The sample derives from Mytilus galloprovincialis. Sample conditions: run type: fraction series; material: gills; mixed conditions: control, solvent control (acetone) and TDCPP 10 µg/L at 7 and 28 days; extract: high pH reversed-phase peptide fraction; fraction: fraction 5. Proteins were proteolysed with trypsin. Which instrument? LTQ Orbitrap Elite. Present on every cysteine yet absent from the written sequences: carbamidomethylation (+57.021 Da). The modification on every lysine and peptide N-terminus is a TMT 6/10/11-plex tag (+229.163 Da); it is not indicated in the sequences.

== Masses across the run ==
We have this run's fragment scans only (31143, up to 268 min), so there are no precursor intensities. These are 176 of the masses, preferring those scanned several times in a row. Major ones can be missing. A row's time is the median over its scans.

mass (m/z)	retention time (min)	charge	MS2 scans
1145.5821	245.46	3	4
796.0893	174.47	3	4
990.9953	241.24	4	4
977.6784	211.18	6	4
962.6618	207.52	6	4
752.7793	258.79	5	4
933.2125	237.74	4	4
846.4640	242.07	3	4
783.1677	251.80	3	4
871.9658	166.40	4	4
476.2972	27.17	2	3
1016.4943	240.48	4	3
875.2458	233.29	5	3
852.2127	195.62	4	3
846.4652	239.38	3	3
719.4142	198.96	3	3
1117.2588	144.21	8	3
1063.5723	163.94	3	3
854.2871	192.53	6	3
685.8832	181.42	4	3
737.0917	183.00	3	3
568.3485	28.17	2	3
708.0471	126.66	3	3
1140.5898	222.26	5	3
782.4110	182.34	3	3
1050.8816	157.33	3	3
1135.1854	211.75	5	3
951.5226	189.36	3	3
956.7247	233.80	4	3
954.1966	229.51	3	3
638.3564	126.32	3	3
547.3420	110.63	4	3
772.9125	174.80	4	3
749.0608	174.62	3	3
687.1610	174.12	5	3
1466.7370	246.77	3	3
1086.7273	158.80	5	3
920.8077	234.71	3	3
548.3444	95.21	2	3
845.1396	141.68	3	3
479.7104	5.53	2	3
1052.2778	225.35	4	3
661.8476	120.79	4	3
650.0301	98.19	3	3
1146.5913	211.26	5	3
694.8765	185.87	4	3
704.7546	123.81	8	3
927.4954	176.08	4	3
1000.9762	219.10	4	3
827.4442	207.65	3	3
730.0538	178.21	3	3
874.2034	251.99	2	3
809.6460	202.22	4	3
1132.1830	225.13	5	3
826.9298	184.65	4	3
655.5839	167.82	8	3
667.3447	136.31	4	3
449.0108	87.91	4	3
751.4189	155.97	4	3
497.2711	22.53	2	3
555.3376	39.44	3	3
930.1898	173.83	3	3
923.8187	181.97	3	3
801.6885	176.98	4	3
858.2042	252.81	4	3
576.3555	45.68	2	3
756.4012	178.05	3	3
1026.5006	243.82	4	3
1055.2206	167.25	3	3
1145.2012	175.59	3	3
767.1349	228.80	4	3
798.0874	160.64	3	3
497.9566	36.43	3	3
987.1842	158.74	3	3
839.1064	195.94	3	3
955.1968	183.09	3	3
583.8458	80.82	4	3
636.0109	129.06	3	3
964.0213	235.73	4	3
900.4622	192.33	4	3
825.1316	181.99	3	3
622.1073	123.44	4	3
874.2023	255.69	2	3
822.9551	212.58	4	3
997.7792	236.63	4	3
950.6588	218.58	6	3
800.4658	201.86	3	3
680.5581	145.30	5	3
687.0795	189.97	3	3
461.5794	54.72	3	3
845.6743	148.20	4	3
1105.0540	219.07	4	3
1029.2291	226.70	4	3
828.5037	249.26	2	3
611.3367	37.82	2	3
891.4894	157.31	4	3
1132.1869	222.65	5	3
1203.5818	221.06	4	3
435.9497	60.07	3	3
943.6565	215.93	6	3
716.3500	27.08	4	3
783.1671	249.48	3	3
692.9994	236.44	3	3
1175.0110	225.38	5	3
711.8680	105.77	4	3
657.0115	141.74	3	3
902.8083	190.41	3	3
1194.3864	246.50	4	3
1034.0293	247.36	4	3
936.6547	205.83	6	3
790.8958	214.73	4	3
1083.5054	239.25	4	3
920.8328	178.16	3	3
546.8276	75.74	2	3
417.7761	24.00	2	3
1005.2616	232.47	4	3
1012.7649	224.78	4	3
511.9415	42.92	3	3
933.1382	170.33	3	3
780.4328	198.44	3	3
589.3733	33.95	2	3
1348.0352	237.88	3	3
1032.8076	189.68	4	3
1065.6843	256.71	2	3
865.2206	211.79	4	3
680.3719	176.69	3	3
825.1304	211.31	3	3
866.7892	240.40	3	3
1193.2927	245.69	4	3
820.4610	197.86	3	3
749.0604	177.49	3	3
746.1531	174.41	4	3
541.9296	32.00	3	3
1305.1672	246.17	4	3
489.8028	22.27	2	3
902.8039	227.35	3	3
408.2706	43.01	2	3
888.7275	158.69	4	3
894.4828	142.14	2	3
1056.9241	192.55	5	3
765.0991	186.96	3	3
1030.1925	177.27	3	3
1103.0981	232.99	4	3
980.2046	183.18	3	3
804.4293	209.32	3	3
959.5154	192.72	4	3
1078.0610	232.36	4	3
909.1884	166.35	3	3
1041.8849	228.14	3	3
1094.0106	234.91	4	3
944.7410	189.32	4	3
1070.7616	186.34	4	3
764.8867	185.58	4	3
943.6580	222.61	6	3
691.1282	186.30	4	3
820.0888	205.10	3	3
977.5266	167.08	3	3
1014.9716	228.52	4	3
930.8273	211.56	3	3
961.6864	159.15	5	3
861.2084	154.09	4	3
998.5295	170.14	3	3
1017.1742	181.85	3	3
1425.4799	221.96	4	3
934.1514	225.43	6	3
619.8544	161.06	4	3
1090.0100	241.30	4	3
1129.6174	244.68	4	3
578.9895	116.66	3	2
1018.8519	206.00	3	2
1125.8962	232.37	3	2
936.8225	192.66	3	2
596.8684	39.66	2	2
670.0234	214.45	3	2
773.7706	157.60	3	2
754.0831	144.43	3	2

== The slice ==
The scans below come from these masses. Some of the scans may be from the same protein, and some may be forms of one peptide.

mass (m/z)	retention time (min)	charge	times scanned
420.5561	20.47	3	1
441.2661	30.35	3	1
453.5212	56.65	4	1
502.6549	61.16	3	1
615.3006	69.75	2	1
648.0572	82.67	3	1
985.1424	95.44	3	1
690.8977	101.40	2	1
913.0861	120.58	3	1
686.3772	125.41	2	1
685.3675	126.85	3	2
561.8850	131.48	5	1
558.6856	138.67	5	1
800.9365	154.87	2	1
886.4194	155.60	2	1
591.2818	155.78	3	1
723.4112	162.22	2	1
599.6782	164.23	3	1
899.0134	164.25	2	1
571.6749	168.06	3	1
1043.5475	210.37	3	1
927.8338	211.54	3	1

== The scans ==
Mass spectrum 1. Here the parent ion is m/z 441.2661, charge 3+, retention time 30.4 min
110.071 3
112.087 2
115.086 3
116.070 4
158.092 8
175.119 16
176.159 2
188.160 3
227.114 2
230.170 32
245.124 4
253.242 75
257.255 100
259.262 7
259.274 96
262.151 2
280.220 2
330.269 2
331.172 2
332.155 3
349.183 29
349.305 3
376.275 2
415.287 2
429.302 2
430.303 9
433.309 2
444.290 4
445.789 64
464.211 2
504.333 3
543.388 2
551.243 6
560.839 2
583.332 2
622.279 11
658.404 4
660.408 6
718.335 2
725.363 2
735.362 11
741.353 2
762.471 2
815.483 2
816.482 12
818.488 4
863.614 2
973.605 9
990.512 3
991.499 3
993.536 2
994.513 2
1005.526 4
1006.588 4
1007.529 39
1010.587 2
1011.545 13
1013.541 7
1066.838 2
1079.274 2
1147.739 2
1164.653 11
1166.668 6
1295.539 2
Sequence: KIASDSSR
Certainty: 99%
Source protein: VWFA domain-containing protein (MGAL_10B003084, A0A8B6ELM7)
Explained peaks: 112.087 (imm(R-NH3)), 158.092 (y1-NH3), 175.119 (y1), 230.170 (intact tag), 245.124 (y2-NH3), 262.151 (y2), 331.172 (y3-H2O), 332.155 (y3-NH3), 349.183 (y3), 464.211 (y4), 551.243 (y5), 622.279 (y6), 718.335 (y7-NH3), 735.362 (y7), 973.605 (b5)

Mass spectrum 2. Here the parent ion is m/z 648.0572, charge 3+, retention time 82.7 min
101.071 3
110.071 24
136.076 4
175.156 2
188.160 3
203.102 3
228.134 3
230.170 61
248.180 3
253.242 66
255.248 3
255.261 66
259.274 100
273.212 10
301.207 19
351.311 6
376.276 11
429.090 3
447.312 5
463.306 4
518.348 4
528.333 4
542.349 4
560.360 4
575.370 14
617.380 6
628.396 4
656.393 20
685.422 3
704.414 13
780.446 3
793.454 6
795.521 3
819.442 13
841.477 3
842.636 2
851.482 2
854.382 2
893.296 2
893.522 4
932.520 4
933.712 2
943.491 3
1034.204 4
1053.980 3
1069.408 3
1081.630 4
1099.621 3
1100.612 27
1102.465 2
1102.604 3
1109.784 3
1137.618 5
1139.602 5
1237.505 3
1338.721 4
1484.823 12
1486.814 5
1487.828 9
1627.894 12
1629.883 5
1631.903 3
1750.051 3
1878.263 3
Sequence: APSKPALDEGAAK
Certainty: 99%
Source protein: Retinol dehydrogenase 12 (MGAL_10B054566, A0A8B6HEY7)
Explained peaks: 230.170 (intact tag), 273.212 (a1), 301.207 (b1), 376.276 (y1), 447.312 (y2), 518.348 (y3), 575.370 (y4), 704.414 (y5), 819.442 (y6), 932.520 (y7), 1100.612 (y9)

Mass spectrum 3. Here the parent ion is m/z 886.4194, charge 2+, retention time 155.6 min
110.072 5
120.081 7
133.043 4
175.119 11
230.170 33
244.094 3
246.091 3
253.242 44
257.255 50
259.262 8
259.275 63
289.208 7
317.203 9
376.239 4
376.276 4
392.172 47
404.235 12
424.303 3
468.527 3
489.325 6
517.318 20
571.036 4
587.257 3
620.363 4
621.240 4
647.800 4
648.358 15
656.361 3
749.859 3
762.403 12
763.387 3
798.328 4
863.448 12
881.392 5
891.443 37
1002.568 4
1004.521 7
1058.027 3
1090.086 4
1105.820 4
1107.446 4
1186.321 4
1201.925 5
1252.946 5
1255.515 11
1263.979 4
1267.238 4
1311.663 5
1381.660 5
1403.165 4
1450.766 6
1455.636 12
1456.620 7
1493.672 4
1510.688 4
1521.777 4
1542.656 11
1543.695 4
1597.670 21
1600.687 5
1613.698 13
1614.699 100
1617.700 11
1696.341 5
Sequence: SSLMNEIFNDGCR
Certainty: 99%
Source protein: Coatomer subunit beta (MGAL_10B014351, A0A8B6F1F4)
Explained peaks: 120.081 (imm(F)), 133.043 (imm(C(cam))), 175.119 (y1), 230.170 (intact tag), 289.208 (a1), 317.203 (b1), 376.239 (a2), 392.172 (y3), 404.235 (b2), 489.325 (a3), 517.318 (b3), 620.363 (a4), 621.240 (y5), 648.358 (b4), 762.403 (b5), 863.448 (a6), 881.392 (y7), 891.443 (b6), 1004.521 (b7), 1107.446 (y9-NH3), 1255.515 (y10), 1455.636 (y12)

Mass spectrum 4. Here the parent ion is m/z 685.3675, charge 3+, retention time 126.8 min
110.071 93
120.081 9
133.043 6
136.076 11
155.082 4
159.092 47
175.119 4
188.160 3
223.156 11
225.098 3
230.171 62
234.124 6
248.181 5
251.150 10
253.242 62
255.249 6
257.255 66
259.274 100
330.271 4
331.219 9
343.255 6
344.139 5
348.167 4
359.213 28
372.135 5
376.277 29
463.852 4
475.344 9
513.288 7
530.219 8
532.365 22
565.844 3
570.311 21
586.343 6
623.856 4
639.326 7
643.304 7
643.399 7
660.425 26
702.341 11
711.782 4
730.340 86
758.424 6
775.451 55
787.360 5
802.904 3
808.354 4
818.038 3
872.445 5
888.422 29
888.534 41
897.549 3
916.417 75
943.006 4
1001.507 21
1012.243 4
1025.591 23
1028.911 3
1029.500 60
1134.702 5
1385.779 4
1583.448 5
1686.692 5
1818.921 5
Sequence: EPGGCWLHLDQGVK
Certainty: 99%
Source protein: Uncharacterized protein (MGAL_10B074170, A0A8B6G3A9)
Explained peaks: 110.071 (imm(H)), 133.043 (imm(C(cam))), 155.082 (PG internal), 159.092 (imm(W)), 223.156 (LH-CO internal), 230.171 (intact tag), 251.150 (LH internal), 331.219 (a1), 359.213 (b1), 372.135 (PGGC internal), 376.277 (y1), 475.344 (y2), 513.288 (b3), 532.365 (y3), 570.311 (b4), 643.399 (y4-NH3), 660.425 (y4), 702.341 (a5), 730.340 (b5), 758.424 (y5-NH3), 775.451 (y5), 888.422 (a6), 888.534 (y6), 916.417 (b6), 1001.507 (a7), 1025.591 (y7), 1029.500 (b7)

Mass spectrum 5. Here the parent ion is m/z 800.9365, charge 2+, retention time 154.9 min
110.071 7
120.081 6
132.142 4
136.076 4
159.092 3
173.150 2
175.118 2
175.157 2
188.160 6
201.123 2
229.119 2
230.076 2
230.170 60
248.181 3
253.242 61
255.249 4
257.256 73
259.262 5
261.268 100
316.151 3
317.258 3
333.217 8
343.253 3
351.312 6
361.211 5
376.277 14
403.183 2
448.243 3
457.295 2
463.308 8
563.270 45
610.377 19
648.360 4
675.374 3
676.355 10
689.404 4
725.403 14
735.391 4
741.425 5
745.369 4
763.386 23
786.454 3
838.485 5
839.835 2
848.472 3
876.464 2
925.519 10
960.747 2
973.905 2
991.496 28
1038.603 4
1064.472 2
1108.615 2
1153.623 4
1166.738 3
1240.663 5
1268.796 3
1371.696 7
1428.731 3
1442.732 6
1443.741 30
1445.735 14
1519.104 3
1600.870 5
Sequence: MSDLSIDFSK
Certainty: 99%
Source protein: Patched 1 (MGAL_10B005736, A0A8B6DY98)
Explained peaks: 120.081 (imm(F)), 230.170 (intact tag), 316.151 (SDL internal), 333.217 (a1), 361.211 (b1), 376.277 (y1), 403.183 (SDLS internal), 448.243 (b2), 463.308 (y2), 563.270 (b3), 610.377 (y3), 648.360 (a4), 676.355 (b4), 725.403 (y4), 735.391 (a5), 745.369 (b5-H2O), 763.386 (b5), 838.485 (y5), 848.472 (a6), 876.464 (b6), 925.519 (y6), 991.496 (b7), 1038.603 (y7), 1153.623 (y8), 1240.663 (y9), 1600.870 (p)

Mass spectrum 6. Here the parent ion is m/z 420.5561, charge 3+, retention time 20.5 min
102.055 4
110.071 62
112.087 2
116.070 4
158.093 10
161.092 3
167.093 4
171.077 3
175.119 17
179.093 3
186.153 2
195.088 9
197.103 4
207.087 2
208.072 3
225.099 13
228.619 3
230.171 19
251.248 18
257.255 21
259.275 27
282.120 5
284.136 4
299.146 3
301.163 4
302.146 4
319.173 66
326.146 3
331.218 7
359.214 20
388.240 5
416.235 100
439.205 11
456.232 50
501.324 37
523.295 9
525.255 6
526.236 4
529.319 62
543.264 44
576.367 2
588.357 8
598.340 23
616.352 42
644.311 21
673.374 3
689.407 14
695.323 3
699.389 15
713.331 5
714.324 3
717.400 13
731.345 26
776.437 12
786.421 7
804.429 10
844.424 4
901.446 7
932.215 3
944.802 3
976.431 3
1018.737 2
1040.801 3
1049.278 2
Sequence: EGLSTSHGSR
Certainty: 99%
Source protein: VWFA domain-containing protein (MGAL_10B003084, A0A8B6ELM7)
Explained peaks: 102.055 (imm(E)), 110.071 (imm(H)), 112.087 (imm(R-NH3)), 158.093 (y1-NH3), 167.093 (HG-CO internal), 175.119 (y1), 195.088 (HG internal), 197.103 (SH-CO internal), 207.087 (SH-H2O internal), 225.099 (SH internal), 228.619 (y4²⁺), 230.171 (intact tag), 282.120 (SHG internal), 301.163 (y3-H2O), 302.146 (y3-NH3), 319.173 (y3), 326.146 (TSH internal), 331.218 (a1), 359.214 (b1), 388.240 (a2), 416.235 (b2), 439.205 (y4-NH3), 456.232 (y4), 501.324 (a3), 525.255 (y5-H2O), 526.236 (y5-NH3), 529.319 (b3), 543.264 (y5), 588.357 (a4), 598.340 (b4-H2O), 616.352 (b4), 644.311 (y6), 689.407 (a5), 699.389 (b5-H2O), 713.331 (y7-H2O), 717.400 (b5), 731.345 (y7), 776.437 (a6), 786.421 (b6-H2O), 804.429 (b6), 844.424 (y8), 901.446 (y9)

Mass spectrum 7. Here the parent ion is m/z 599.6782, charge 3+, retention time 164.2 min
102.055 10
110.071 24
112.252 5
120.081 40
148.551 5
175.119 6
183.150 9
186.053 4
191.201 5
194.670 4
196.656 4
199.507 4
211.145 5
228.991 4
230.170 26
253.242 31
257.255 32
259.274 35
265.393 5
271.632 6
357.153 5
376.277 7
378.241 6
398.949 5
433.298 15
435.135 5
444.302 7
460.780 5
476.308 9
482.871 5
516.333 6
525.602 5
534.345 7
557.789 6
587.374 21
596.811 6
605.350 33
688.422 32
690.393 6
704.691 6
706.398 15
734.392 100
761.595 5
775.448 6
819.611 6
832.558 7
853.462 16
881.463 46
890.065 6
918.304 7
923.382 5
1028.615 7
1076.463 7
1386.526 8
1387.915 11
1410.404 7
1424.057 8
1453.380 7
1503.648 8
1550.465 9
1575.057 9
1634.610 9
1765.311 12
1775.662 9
Sequence: FVEEFPLTATGK
Certainty: 99%
Source protein: AMP-binding enzyme C-terminal domain-containing protein (MGAL_10B090690, A0A8B6BU03)
Explained peaks: 102.055 (imm(E)), 120.081 (imm(F)), 230.170 (intact tag), 376.277 (y1), 433.298 (y2), 476.308 (b2), 516.333 (y3-H2O), 534.345 (y3), 587.374 (y4-H2O), 605.350 (b3), 688.422 (y5-H2O), 706.398 (a4), 734.392 (b4), 853.462 (a5), 881.463 (b5)

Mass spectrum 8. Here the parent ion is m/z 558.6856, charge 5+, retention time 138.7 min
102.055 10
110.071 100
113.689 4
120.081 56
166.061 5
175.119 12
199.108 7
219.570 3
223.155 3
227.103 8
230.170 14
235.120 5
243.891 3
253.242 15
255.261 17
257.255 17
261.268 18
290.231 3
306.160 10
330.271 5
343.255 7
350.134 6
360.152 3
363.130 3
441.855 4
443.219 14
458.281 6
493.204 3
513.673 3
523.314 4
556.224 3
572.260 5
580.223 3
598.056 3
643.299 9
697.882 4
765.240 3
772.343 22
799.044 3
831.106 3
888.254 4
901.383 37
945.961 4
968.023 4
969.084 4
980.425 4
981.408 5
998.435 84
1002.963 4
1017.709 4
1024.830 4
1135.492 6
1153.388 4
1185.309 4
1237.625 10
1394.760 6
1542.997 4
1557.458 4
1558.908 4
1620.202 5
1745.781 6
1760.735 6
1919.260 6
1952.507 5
Sequence: LDKTEFSDFLHPEEAEHMR
Certainty: 99%
Source protein: Reticulocalbin-3 (MGAL_10B092212B, A0A8B6GTM1)
Explained peaks: 102.055 (imm(E)), 110.071 (imm(H)), 120.081 (imm(F)), 175.119 (y1), 199.108 (PE-CO internal), 227.103 (PE internal), 230.170 (intact tag), 235.120 (HP internal), 306.160 (y2), 343.255 (b1), 350.134 (FSD internal), 443.219 (y3), 458.281 (b2), 493.204 (HPEE internal), 523.314 (b5²⁺), 556.224 (PEEAE internal), 572.260 (y4), 643.299 (y5), 697.882 (b8²⁺), 772.343 (y6), 901.383 (y7), 980.425 (y8-H2O), 981.408 (y8-NH3), 998.435 (y8), 1135.492 (y9), 1394.760 (b8)

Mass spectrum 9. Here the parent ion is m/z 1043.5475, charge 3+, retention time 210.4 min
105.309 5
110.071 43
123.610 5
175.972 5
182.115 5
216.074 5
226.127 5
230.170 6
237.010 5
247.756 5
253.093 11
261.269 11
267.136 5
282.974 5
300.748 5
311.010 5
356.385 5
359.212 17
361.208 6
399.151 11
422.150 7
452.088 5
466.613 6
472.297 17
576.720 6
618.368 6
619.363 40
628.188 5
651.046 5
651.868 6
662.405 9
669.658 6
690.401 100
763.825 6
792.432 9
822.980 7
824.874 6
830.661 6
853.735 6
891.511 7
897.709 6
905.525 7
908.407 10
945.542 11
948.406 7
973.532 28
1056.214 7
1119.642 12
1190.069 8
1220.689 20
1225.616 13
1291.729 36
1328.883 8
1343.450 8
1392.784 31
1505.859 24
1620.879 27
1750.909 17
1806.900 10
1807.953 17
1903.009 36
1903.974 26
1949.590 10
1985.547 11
Sequence: EIFAPWHDPGEDLTATTLIYQQVVR
Certainty: 99%
Source protein: Myosin VII (MGAL_10B076755, A0A8B6H951)
Explained peaks: 110.071 (imm(H)), 230.170 (intact tag), 253.093 (HD internal), 359.212 (b1), 399.151 (DPGE internal), 472.297 (b2), 619.363 (b3), 662.405 (a4), 690.401 (b4), 792.432 (y6), 905.525 (y7), 945.542 (a6), 973.532 (b6), 1119.642 (y9), 1220.689 (y10), 1225.616 (b8), 1291.729 (y11), 1392.784 (y12), 1505.859 (y13), 1620.879 (y14)

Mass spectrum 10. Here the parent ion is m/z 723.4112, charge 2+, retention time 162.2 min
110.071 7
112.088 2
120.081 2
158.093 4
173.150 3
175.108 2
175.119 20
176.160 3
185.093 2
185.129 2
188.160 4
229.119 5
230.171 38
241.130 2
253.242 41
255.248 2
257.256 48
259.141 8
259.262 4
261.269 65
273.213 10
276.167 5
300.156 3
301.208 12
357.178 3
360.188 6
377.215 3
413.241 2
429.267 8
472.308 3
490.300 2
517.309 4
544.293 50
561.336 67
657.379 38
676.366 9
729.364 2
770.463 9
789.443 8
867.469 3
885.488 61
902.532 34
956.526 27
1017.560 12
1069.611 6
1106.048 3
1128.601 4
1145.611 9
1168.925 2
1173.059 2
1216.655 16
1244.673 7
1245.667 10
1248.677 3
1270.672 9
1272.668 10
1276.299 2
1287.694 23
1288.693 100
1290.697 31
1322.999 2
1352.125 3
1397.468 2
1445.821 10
Sequence: AQDLIDALTTR
Certainty: 99%
Source protein: Myosin VII (MGAL_10B076755, A0A8B6H951)
Explained peaks: 112.088 (imm(R-NH3)), 158.093 (y1-NH3), 175.119 (y1), 185.129 (AL internal), 229.119 (DL internal), 230.171 (intact tag), 259.141 (y2-NH3), 273.213 (a1), 276.167 (y2), 300.156 (IDA internal), 301.208 (b1), 357.178 (QDL internal), 360.188 (y3-NH3), 377.215 (y3), 413.241 (LIDA internal), 429.267 (b2), 490.300 (y4), 544.293 (b3), 561.336 (y5), 657.379 (b4), 676.366 (y6), 770.463 (b5), 789.443 (y7), 885.488 (b6), 902.532 (y8), 956.526 (b7), 1017.560 (y9), 1069.611 (b8), 1128.601 (y10-NH3), 1145.611 (y10), 1445.821 (p)

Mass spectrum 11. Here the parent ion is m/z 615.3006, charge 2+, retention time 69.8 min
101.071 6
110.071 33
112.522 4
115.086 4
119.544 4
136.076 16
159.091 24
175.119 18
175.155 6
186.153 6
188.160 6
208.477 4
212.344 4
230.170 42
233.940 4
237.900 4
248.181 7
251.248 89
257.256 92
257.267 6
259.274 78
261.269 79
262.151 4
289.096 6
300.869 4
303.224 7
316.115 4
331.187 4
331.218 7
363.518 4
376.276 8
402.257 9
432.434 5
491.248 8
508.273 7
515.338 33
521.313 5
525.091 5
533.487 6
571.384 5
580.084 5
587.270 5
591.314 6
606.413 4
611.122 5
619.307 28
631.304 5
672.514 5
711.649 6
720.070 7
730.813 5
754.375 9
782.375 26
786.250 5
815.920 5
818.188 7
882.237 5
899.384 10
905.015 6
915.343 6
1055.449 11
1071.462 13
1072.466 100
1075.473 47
Sequence: TCQYWSR
Certainty: 95%
Source protein: Plasminogen (MGAL_10B008812, A0A8B6F0U3)
Explained peaks: 101.071 (imm(Q)), 136.076 (imm(Y)), 159.091 (imm(W)), 175.119 (y1), 230.170 (intact tag), 262.151 (y2), 303.224 (a1), 331.218 (b1), 491.248 (b2), 591.314 (a3), 619.307 (b3), 754.375 (a4), 782.375 (b4), 899.384 (y6)

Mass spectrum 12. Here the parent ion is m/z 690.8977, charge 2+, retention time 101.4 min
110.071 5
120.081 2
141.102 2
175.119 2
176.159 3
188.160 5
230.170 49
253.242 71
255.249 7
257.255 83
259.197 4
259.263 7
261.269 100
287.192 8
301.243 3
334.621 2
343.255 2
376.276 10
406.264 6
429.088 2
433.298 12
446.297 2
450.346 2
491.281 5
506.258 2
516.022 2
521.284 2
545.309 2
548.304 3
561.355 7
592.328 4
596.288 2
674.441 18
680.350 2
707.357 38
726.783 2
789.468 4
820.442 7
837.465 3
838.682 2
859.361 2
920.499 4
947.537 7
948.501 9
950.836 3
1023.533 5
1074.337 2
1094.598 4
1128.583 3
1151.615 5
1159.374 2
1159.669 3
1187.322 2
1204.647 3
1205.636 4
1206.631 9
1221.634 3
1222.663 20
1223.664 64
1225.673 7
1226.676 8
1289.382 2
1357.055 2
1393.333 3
Sequence: GFGTDLQGK
Certainty: 99%
Source protein: Tyrosine-protein kinase (MGAL_10B049255, A0A8B6GCL8)
Explained peaks: 120.081 (imm(F)), 230.170 (intact tag), 259.197 (a1), 287.192 (b1), 376.276 (y1), 406.264 (a2), 433.298 (y2), 491.281 (b3), 561.355 (y3), 592.328 (b4), 674.441 (y4), 707.357 (b5), 789.468 (y5), 820.442 (b6), 920.499 (a7), 947.537 (y7), 948.501 (b7), 1094.598 (y8)

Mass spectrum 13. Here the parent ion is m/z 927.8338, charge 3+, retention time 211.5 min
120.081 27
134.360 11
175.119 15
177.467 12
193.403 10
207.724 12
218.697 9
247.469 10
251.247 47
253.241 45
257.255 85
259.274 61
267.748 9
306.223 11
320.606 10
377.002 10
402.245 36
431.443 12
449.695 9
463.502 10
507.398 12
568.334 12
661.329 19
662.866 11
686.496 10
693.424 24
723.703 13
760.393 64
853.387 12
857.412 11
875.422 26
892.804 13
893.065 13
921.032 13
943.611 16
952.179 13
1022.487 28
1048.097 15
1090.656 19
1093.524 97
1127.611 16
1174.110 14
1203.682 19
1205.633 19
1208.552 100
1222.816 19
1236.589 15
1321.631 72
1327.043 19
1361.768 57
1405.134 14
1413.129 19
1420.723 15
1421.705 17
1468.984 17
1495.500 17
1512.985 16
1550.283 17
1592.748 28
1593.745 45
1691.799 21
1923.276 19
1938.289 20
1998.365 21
Sequence: KELNFVGDVIDAFDVGSDQVR
Certainty: 99%
Source protein: VWFA domain-containing protein (MGAL_10B003084, A0A8B6ELM7)
Explained peaks: 120.081 (imm(F)), 175.119 (y1), 402.245 (y3), 661.329 (y6), 760.393 (y7), 857.412 (y8-H2O), 875.422 (y8), 943.611 (b4), 1022.487 (y9), 1090.656 (b5), 1093.524 (y10), 1208.552 (y11), 1321.631 (y12), 1361.768 (b8), 1420.723 (y13), 1592.748 (y15), 1593.745 (y15 13C), 1691.799 (y16)

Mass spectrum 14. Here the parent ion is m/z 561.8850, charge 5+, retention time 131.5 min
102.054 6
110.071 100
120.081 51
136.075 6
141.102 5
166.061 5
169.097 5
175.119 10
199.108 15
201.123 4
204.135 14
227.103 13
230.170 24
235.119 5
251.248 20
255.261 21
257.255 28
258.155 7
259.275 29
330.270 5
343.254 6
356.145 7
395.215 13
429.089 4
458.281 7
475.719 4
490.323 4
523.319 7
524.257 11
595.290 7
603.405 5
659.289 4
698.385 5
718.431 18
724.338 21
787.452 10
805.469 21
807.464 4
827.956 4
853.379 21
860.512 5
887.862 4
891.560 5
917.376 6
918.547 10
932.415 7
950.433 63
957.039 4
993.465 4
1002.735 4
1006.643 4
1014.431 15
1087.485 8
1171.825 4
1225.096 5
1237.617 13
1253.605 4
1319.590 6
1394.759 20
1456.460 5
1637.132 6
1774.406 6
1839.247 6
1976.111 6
Against scan 8, this peptide measures about 16.00 Da heavier. Shared peaks include that scan's b1, b2, b5²⁺, b8 and y1. Moved by the same mass: scan 8's y5 to 659.289, y7 to 917.376, y8 to 1014.431.
Sequence: LDKTEFSDFLHPEEAEHM(+15.99)R
Certainty: 99%
Source protein: Reticulocalbin-3 (MGAL_10B092212B, A0A8B6GTM1)
Explained peaks: 102.054 (imm(E)), 110.071 (imm(H)), 120.081 (imm(F)), 175.119 (y1), 230.170 (intact tag), 258.155 (y2-CH4SO), 343.254 (b1), 356.145 (PEE internal), 395.215 (y3-CH4SO), 458.281 (b2), 523.319 (b5²⁺), 524.257 (y4-CH4SO), 595.290 (y5-CH4SO), 659.289 (y5), 724.338 (y6-CH4SO), 827.956 (b10²⁺), 853.379 (y7-CH4SO), 917.376 (y7), 950.433 (y8-CH4SO), 1014.431 (y8), 1087.485 (y9-CH4SO), 1394.759 (b8)

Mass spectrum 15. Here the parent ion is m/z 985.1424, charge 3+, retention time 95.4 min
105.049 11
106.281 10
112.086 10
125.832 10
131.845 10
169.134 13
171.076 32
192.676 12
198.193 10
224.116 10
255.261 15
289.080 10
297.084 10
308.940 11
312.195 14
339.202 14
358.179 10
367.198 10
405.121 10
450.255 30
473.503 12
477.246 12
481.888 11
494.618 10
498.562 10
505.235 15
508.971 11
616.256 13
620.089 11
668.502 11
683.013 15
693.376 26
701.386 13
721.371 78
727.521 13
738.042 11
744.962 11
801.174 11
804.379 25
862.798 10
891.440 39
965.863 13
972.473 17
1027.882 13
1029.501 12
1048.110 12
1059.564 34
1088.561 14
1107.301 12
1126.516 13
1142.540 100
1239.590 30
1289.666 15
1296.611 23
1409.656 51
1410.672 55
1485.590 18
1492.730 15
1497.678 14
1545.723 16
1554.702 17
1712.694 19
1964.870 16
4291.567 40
Sequence: GYP(+15.99)GTP(+15.99)GPVGQQGSP(+15.99)GPP(+15.99)GPAGEIGSEGR
Certainty: 40%
Source protein: Collagen, type I, alpha (MGAL_10B045976, A0A8B6F890), if the peptide is right
Explained peaks: 112.086 (imm(R-NH3)), 367.198 (P(+15.99)GPV internal), 450.255 (b2), 505.235 (y5), 693.376 (a5), 721.371 (b5), 804.379 (y8), 891.440 (b7), 972.473 (y10), 1029.501 (y11), 1142.540 (y12), 1239.590 (y13), 1296.611 (y14), 1409.656 (y15), 1410.672 (y15 13C)

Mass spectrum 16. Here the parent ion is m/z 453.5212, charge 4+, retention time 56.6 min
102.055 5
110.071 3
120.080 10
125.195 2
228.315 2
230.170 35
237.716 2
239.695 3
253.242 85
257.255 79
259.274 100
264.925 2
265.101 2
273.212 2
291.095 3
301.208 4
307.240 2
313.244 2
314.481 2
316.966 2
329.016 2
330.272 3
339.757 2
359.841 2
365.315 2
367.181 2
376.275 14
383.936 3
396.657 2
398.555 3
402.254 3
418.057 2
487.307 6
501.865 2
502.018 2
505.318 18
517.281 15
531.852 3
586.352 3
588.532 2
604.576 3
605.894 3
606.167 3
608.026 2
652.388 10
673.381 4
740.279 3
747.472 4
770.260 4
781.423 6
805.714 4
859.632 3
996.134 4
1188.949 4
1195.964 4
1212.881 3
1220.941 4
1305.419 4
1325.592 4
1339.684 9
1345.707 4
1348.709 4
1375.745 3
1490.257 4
Sequence: ATDRKEFEK
Certainty: 99%
Source protein: VWFA domain-containing protein (MGAL_10B003084, A0A8B6ELM7)
Explained peaks: 102.055 (imm(E)), 120.080 (imm(F)), 230.170 (intact tag), 273.212 (a1), 301.208 (b1), 376.275 (y1), 402.254 (b2), 487.307 (y2-H2O), 505.318 (y2), 517.281 (b3), 652.388 (y3), 673.381 (b4), 781.423 (y4)

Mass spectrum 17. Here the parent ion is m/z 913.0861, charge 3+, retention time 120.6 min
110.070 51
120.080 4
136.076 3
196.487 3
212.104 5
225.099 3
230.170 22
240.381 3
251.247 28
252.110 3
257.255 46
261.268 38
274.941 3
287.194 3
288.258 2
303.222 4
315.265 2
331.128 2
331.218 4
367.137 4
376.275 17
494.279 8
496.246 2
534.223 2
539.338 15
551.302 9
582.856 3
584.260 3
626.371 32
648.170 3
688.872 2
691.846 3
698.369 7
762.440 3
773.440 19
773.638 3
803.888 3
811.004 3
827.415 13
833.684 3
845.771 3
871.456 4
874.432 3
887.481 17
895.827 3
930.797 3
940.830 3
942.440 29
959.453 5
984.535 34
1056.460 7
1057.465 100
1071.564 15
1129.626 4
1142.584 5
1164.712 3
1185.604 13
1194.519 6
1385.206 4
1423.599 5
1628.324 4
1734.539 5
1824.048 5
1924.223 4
Sequence: TYGFEDDHNDENSPNFSYK
Certainty: 99%
Source protein: Reticulocalbin-3 (MGAL_10B092212B, A0A8B6GTM1)
Explained peaks: 110.070 (imm(H)), 120.080 (imm(F)), 136.076 (imm(Y)), 212.104 (PN internal), 230.170 (intact tag), 252.110 (HN internal), 303.222 (a1), 331.218 (b1), 367.137 (DHN internal), 376.275 (y1), 494.279 (b2), 539.338 (y2), 551.302 (b3), 626.371 (y3), 698.369 (b4), 773.440 (y4), 827.415 (b5), 887.481 (y5), 942.440 (b6), 984.535 (y6), 1057.465 (b7), 1071.564 (y7), 1185.604 (y8), 1194.519 (b8), 1423.599 (b10)

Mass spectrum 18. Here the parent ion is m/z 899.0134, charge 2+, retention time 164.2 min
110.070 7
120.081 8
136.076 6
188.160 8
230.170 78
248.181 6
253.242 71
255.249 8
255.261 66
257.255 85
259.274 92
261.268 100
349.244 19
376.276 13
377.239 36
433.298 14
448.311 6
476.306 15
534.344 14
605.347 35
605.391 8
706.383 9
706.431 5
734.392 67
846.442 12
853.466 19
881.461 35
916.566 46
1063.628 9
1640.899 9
Same neutral mass as scan 7, in a different charge state and at about the same time. The peaks in common include that scan's b2, b3, b4, b5, y1, y2 and y3.
Sequence: FVEEFPLTATGK
Certainty: 99%
Source protein: AMP-binding enzyme C-terminal domain-containing protein (MGAL_10B090690, A0A8B6BU03)
Explained peaks: 120.081 (imm(F)), 230.170 (intact tag), 349.244 (a1), 376.276 (y1), 377.239 (b1), 433.298 (y2), 448.311 (a2), 476.306 (b2), 534.344 (y3), 605.347 (b3), 706.431 (y5), 734.392 (b4), 853.466 (a5), 881.461 (b5), 916.566 (y7), 1063.628 (y8)

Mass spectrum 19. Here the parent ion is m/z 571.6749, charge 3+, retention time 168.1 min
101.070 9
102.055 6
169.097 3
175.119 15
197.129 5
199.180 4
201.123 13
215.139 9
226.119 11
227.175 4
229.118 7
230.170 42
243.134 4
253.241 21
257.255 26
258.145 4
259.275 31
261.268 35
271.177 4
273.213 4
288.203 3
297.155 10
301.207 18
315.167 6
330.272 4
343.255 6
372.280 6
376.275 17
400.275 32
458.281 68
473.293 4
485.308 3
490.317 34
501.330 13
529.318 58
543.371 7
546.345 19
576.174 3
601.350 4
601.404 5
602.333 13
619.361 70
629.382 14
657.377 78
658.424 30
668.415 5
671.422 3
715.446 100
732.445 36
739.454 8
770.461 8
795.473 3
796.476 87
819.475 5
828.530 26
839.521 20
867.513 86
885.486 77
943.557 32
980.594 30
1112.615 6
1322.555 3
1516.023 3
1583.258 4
Sequence: AVEQIDIGGVTLLR
Certainty: 99%
Source protein: Bifunctional purine biosynthesis protein ATIC (MGAL_10B056765, A0A8B6CPA4)
Explained peaks: 101.070 (imm(Q)), 102.055 (imm(E)), 175.119 (y1), 230.170 (intact tag), 258.145 (GVT internal), 271.177 (y2-NH3), 273.213 (a1), 288.203 (y2), 301.207 (b1), 315.167 (GGVT internal), 372.280 (a2), 400.275 (b2), 485.308 (y4-NH3), 529.318 (b3), 601.404 (y5), 629.382 (a4), 657.377 (b4), 658.424 (y6), 715.446 (y7), 770.461 (b5), 828.530 (y8), 885.486 (b6), 943.557 (y9), 1112.615 (b9)
Probable co-eluting peptide: IDIPAGALLENK/3 at m/z 571.35, with 376.275 (y1), 458.281 (b2), 490.317 (y2), 619.361 (y3), 668.415 (b4), 732.445 (y4), 739.454 (b5), 796.476 (b6), 867.513 (b7), 980.594 (b8)

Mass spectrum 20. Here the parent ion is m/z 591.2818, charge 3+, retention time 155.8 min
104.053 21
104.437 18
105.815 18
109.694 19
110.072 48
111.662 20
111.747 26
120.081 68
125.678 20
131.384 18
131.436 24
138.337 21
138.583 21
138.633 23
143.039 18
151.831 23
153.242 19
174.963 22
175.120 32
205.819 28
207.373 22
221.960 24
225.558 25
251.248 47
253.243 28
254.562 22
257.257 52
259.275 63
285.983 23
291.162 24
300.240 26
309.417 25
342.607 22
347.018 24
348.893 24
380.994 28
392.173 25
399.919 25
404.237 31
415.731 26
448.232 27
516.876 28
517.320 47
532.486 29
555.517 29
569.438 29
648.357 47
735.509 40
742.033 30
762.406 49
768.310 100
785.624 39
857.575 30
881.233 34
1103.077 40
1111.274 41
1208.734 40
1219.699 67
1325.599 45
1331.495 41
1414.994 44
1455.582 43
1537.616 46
The same neutral mass as scan 3, at another charge and at about the same time. Shared peaks include scan 3's b2, b3, b4, b5, y1 and y3.
Sequence: SSLMNEIFNDGCR
Certainty: 99%
Source protein: Coatomer subunit beta (MGAL_10B014351, A0A8B6F1F4)
Explained peaks: 104.053 (imm(M)), 120.081 (imm(F)), 175.120 (y1), 392.173 (y3), 404.237 (b2), 517.320 (b3), 648.357 (b4), 762.406 (b5), 768.310 (y6)

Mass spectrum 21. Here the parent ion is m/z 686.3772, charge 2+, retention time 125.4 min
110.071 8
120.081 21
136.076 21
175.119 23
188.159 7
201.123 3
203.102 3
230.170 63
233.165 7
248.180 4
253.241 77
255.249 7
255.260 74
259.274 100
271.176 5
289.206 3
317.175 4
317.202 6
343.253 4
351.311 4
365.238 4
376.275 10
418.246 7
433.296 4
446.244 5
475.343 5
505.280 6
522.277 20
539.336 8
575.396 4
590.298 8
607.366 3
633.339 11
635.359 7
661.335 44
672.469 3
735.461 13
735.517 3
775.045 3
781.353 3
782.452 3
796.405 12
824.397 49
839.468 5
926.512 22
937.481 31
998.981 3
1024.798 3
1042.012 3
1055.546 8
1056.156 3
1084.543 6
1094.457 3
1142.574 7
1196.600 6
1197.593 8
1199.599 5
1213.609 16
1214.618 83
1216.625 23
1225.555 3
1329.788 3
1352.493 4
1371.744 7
Sequence: SESGAYLFIR
Certainty: 99%
Source protein: Uncharacterized protein (MGAL_10B000006, A0A8B6E8L3)
Explained peaks: 120.081 (imm(F)), 136.076 (imm(Y)), 175.119 (y1), 230.170 (intact tag), 271.176 (y2-NH3), 289.206 (a1), 317.202 (b1), 418.246 (a2), 446.244 (b2), 505.280 (a3), 590.298 (b4), 633.339 (a5), 661.335 (b5), 782.452 (y6), 796.405 (a6), 824.397 (b6), 839.468 (y7), 926.512 (y8), 937.481 (b7), 1055.546 (y9), 1084.543 (b8), 1371.744 (p)

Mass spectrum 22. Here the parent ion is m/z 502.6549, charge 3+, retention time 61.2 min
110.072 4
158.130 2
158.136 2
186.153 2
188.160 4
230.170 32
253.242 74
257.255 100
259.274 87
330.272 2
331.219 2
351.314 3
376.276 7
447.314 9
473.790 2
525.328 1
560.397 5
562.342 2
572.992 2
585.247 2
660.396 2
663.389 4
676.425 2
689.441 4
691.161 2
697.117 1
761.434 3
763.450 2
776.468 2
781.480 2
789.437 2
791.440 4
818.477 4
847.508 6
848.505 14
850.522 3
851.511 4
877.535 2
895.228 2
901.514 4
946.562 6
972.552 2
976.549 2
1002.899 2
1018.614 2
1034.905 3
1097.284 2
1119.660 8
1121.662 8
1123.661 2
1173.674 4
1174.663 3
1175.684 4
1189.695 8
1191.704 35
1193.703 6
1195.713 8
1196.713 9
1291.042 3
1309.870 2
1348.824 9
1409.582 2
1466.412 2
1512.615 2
Sequence: TKEEIAK
Certainty: 90%
Source protein: VWFA domain-containing protein (MGAL_10B003084, A0A8B6ELM7)
Explained peaks: 230.170 (intact tag), 331.219 (b1), 376.276 (y1), 447.314 (y2), 560.397 (y3), 689.441 (y4), 818.477 (y5), 946.562 (b4)

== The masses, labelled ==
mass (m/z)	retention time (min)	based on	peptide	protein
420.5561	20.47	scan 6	EGLSTSHGSR	VWFA domain-containing protein (A0A8B6ELM7)
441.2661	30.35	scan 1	KIASDSSR	VWFA domain-containing protein (A0A8B6ELM7)
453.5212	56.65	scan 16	ATDRKEFEK	VWFA domain-containing protein (A0A8B6ELM7)
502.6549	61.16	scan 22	TKEEIAK	VWFA domain-containing protein (A0A8B6ELM7)
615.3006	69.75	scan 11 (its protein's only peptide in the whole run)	TCQYWSR	Plasminogen (A0A8B6F0U3) (rests on one peptide)
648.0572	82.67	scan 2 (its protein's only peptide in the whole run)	APSKPALDEGAAK	Retinol dehydrogenase 12 (A0A8B6HEY7) (rests on one peptide)
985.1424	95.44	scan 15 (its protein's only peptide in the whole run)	GYP(+15.99)GTP(+15.99)GPVGQQGSP(+15.99)GPP(+15.99)GPAGEIGSEGR (only a guess)	Collagen, type I, alpha (A0A8B6F890), if the peptide is right (rests on one peptide)
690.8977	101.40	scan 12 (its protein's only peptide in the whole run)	GFGTDLQGK	Tyrosine-protein kinase (A0A8B6GCL8) (rests on one peptide)
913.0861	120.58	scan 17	TYGFEDDHNDENSPNFSYK	Reticulocalbin-3 (A0A8B6GTM1)
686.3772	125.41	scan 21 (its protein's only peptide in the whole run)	SESGAYLFIR	Uncharacterized protein (A0A8B6E8L3) (rests on one peptide)
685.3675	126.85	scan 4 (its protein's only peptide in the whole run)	EPGGCWLHLDQGVK	Uncharacterized protein (A0A8B6G3A9) (rests on one peptide)
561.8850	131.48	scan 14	LDKTEFSDFLHPEEAEHM(+15.99)R	Reticulocalbin-3 (A0A8B6GTM1)
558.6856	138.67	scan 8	LDKTEFSDFLHPEEAEHMR	Reticulocalbin-3 (A0A8B6GTM1)
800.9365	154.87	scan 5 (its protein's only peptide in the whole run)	MSDLSIDFSK	Patched 1 (A0A8B6DY98) (rests on one peptide)
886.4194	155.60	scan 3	SSLMNEIFNDGCR	Coatomer subunit beta (A0A8B6F1F4)
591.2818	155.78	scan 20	SSLMNEIFNDGCR	Coatomer subunit beta (A0A8B6F1F4)
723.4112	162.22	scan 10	AQDLIDALTTR	Myosin VII (A0A8B6H951)
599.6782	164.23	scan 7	FVEEFPLTATGK	AMP-binding enzyme C-terminal domain-containing protein (A0A8B6BU03)
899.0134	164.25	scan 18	FVEEFPLTATGK	AMP-binding enzyme C-terminal domain-containing protein (A0A8B6BU03)
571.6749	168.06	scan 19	AVEQIDIGGVTLLR	Bifunctional purine biosynthesis protein ATIC (A0A8B6CPA4)
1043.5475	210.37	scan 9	EIFAPWHDPGEDLTATTLIYQQVVR	Myosin VII (A0A8B6H951)
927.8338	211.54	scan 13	KELNFVGDVIDAFDVGSDQVR	VWFA domain-containing protein (A0A8B6ELM7)

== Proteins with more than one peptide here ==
- Scans 1, 6, 13, 16 and 22: 5 peptides of VWFA domain-containing protein (MGAL_10B003084, A0A8B6ELM7). These scans cover residues 249-269, 290-296, 323-332, 347-355 and 383-390 of its 599 residues.
- Scans 8, 14 and 17: 2 peptides of Reticulocalbin-3 (MGAL_10B092212B, A0A8B6GTM1). These scans cover residues 138-156 and 177-195 of its 320 residues.
- Scans 9 and 10: 2 peptides of Myosin VII (MGAL_10B076755, A0A8B6H951). These scans cover residues 369-379 and 1357-1381 of its 2182 residues.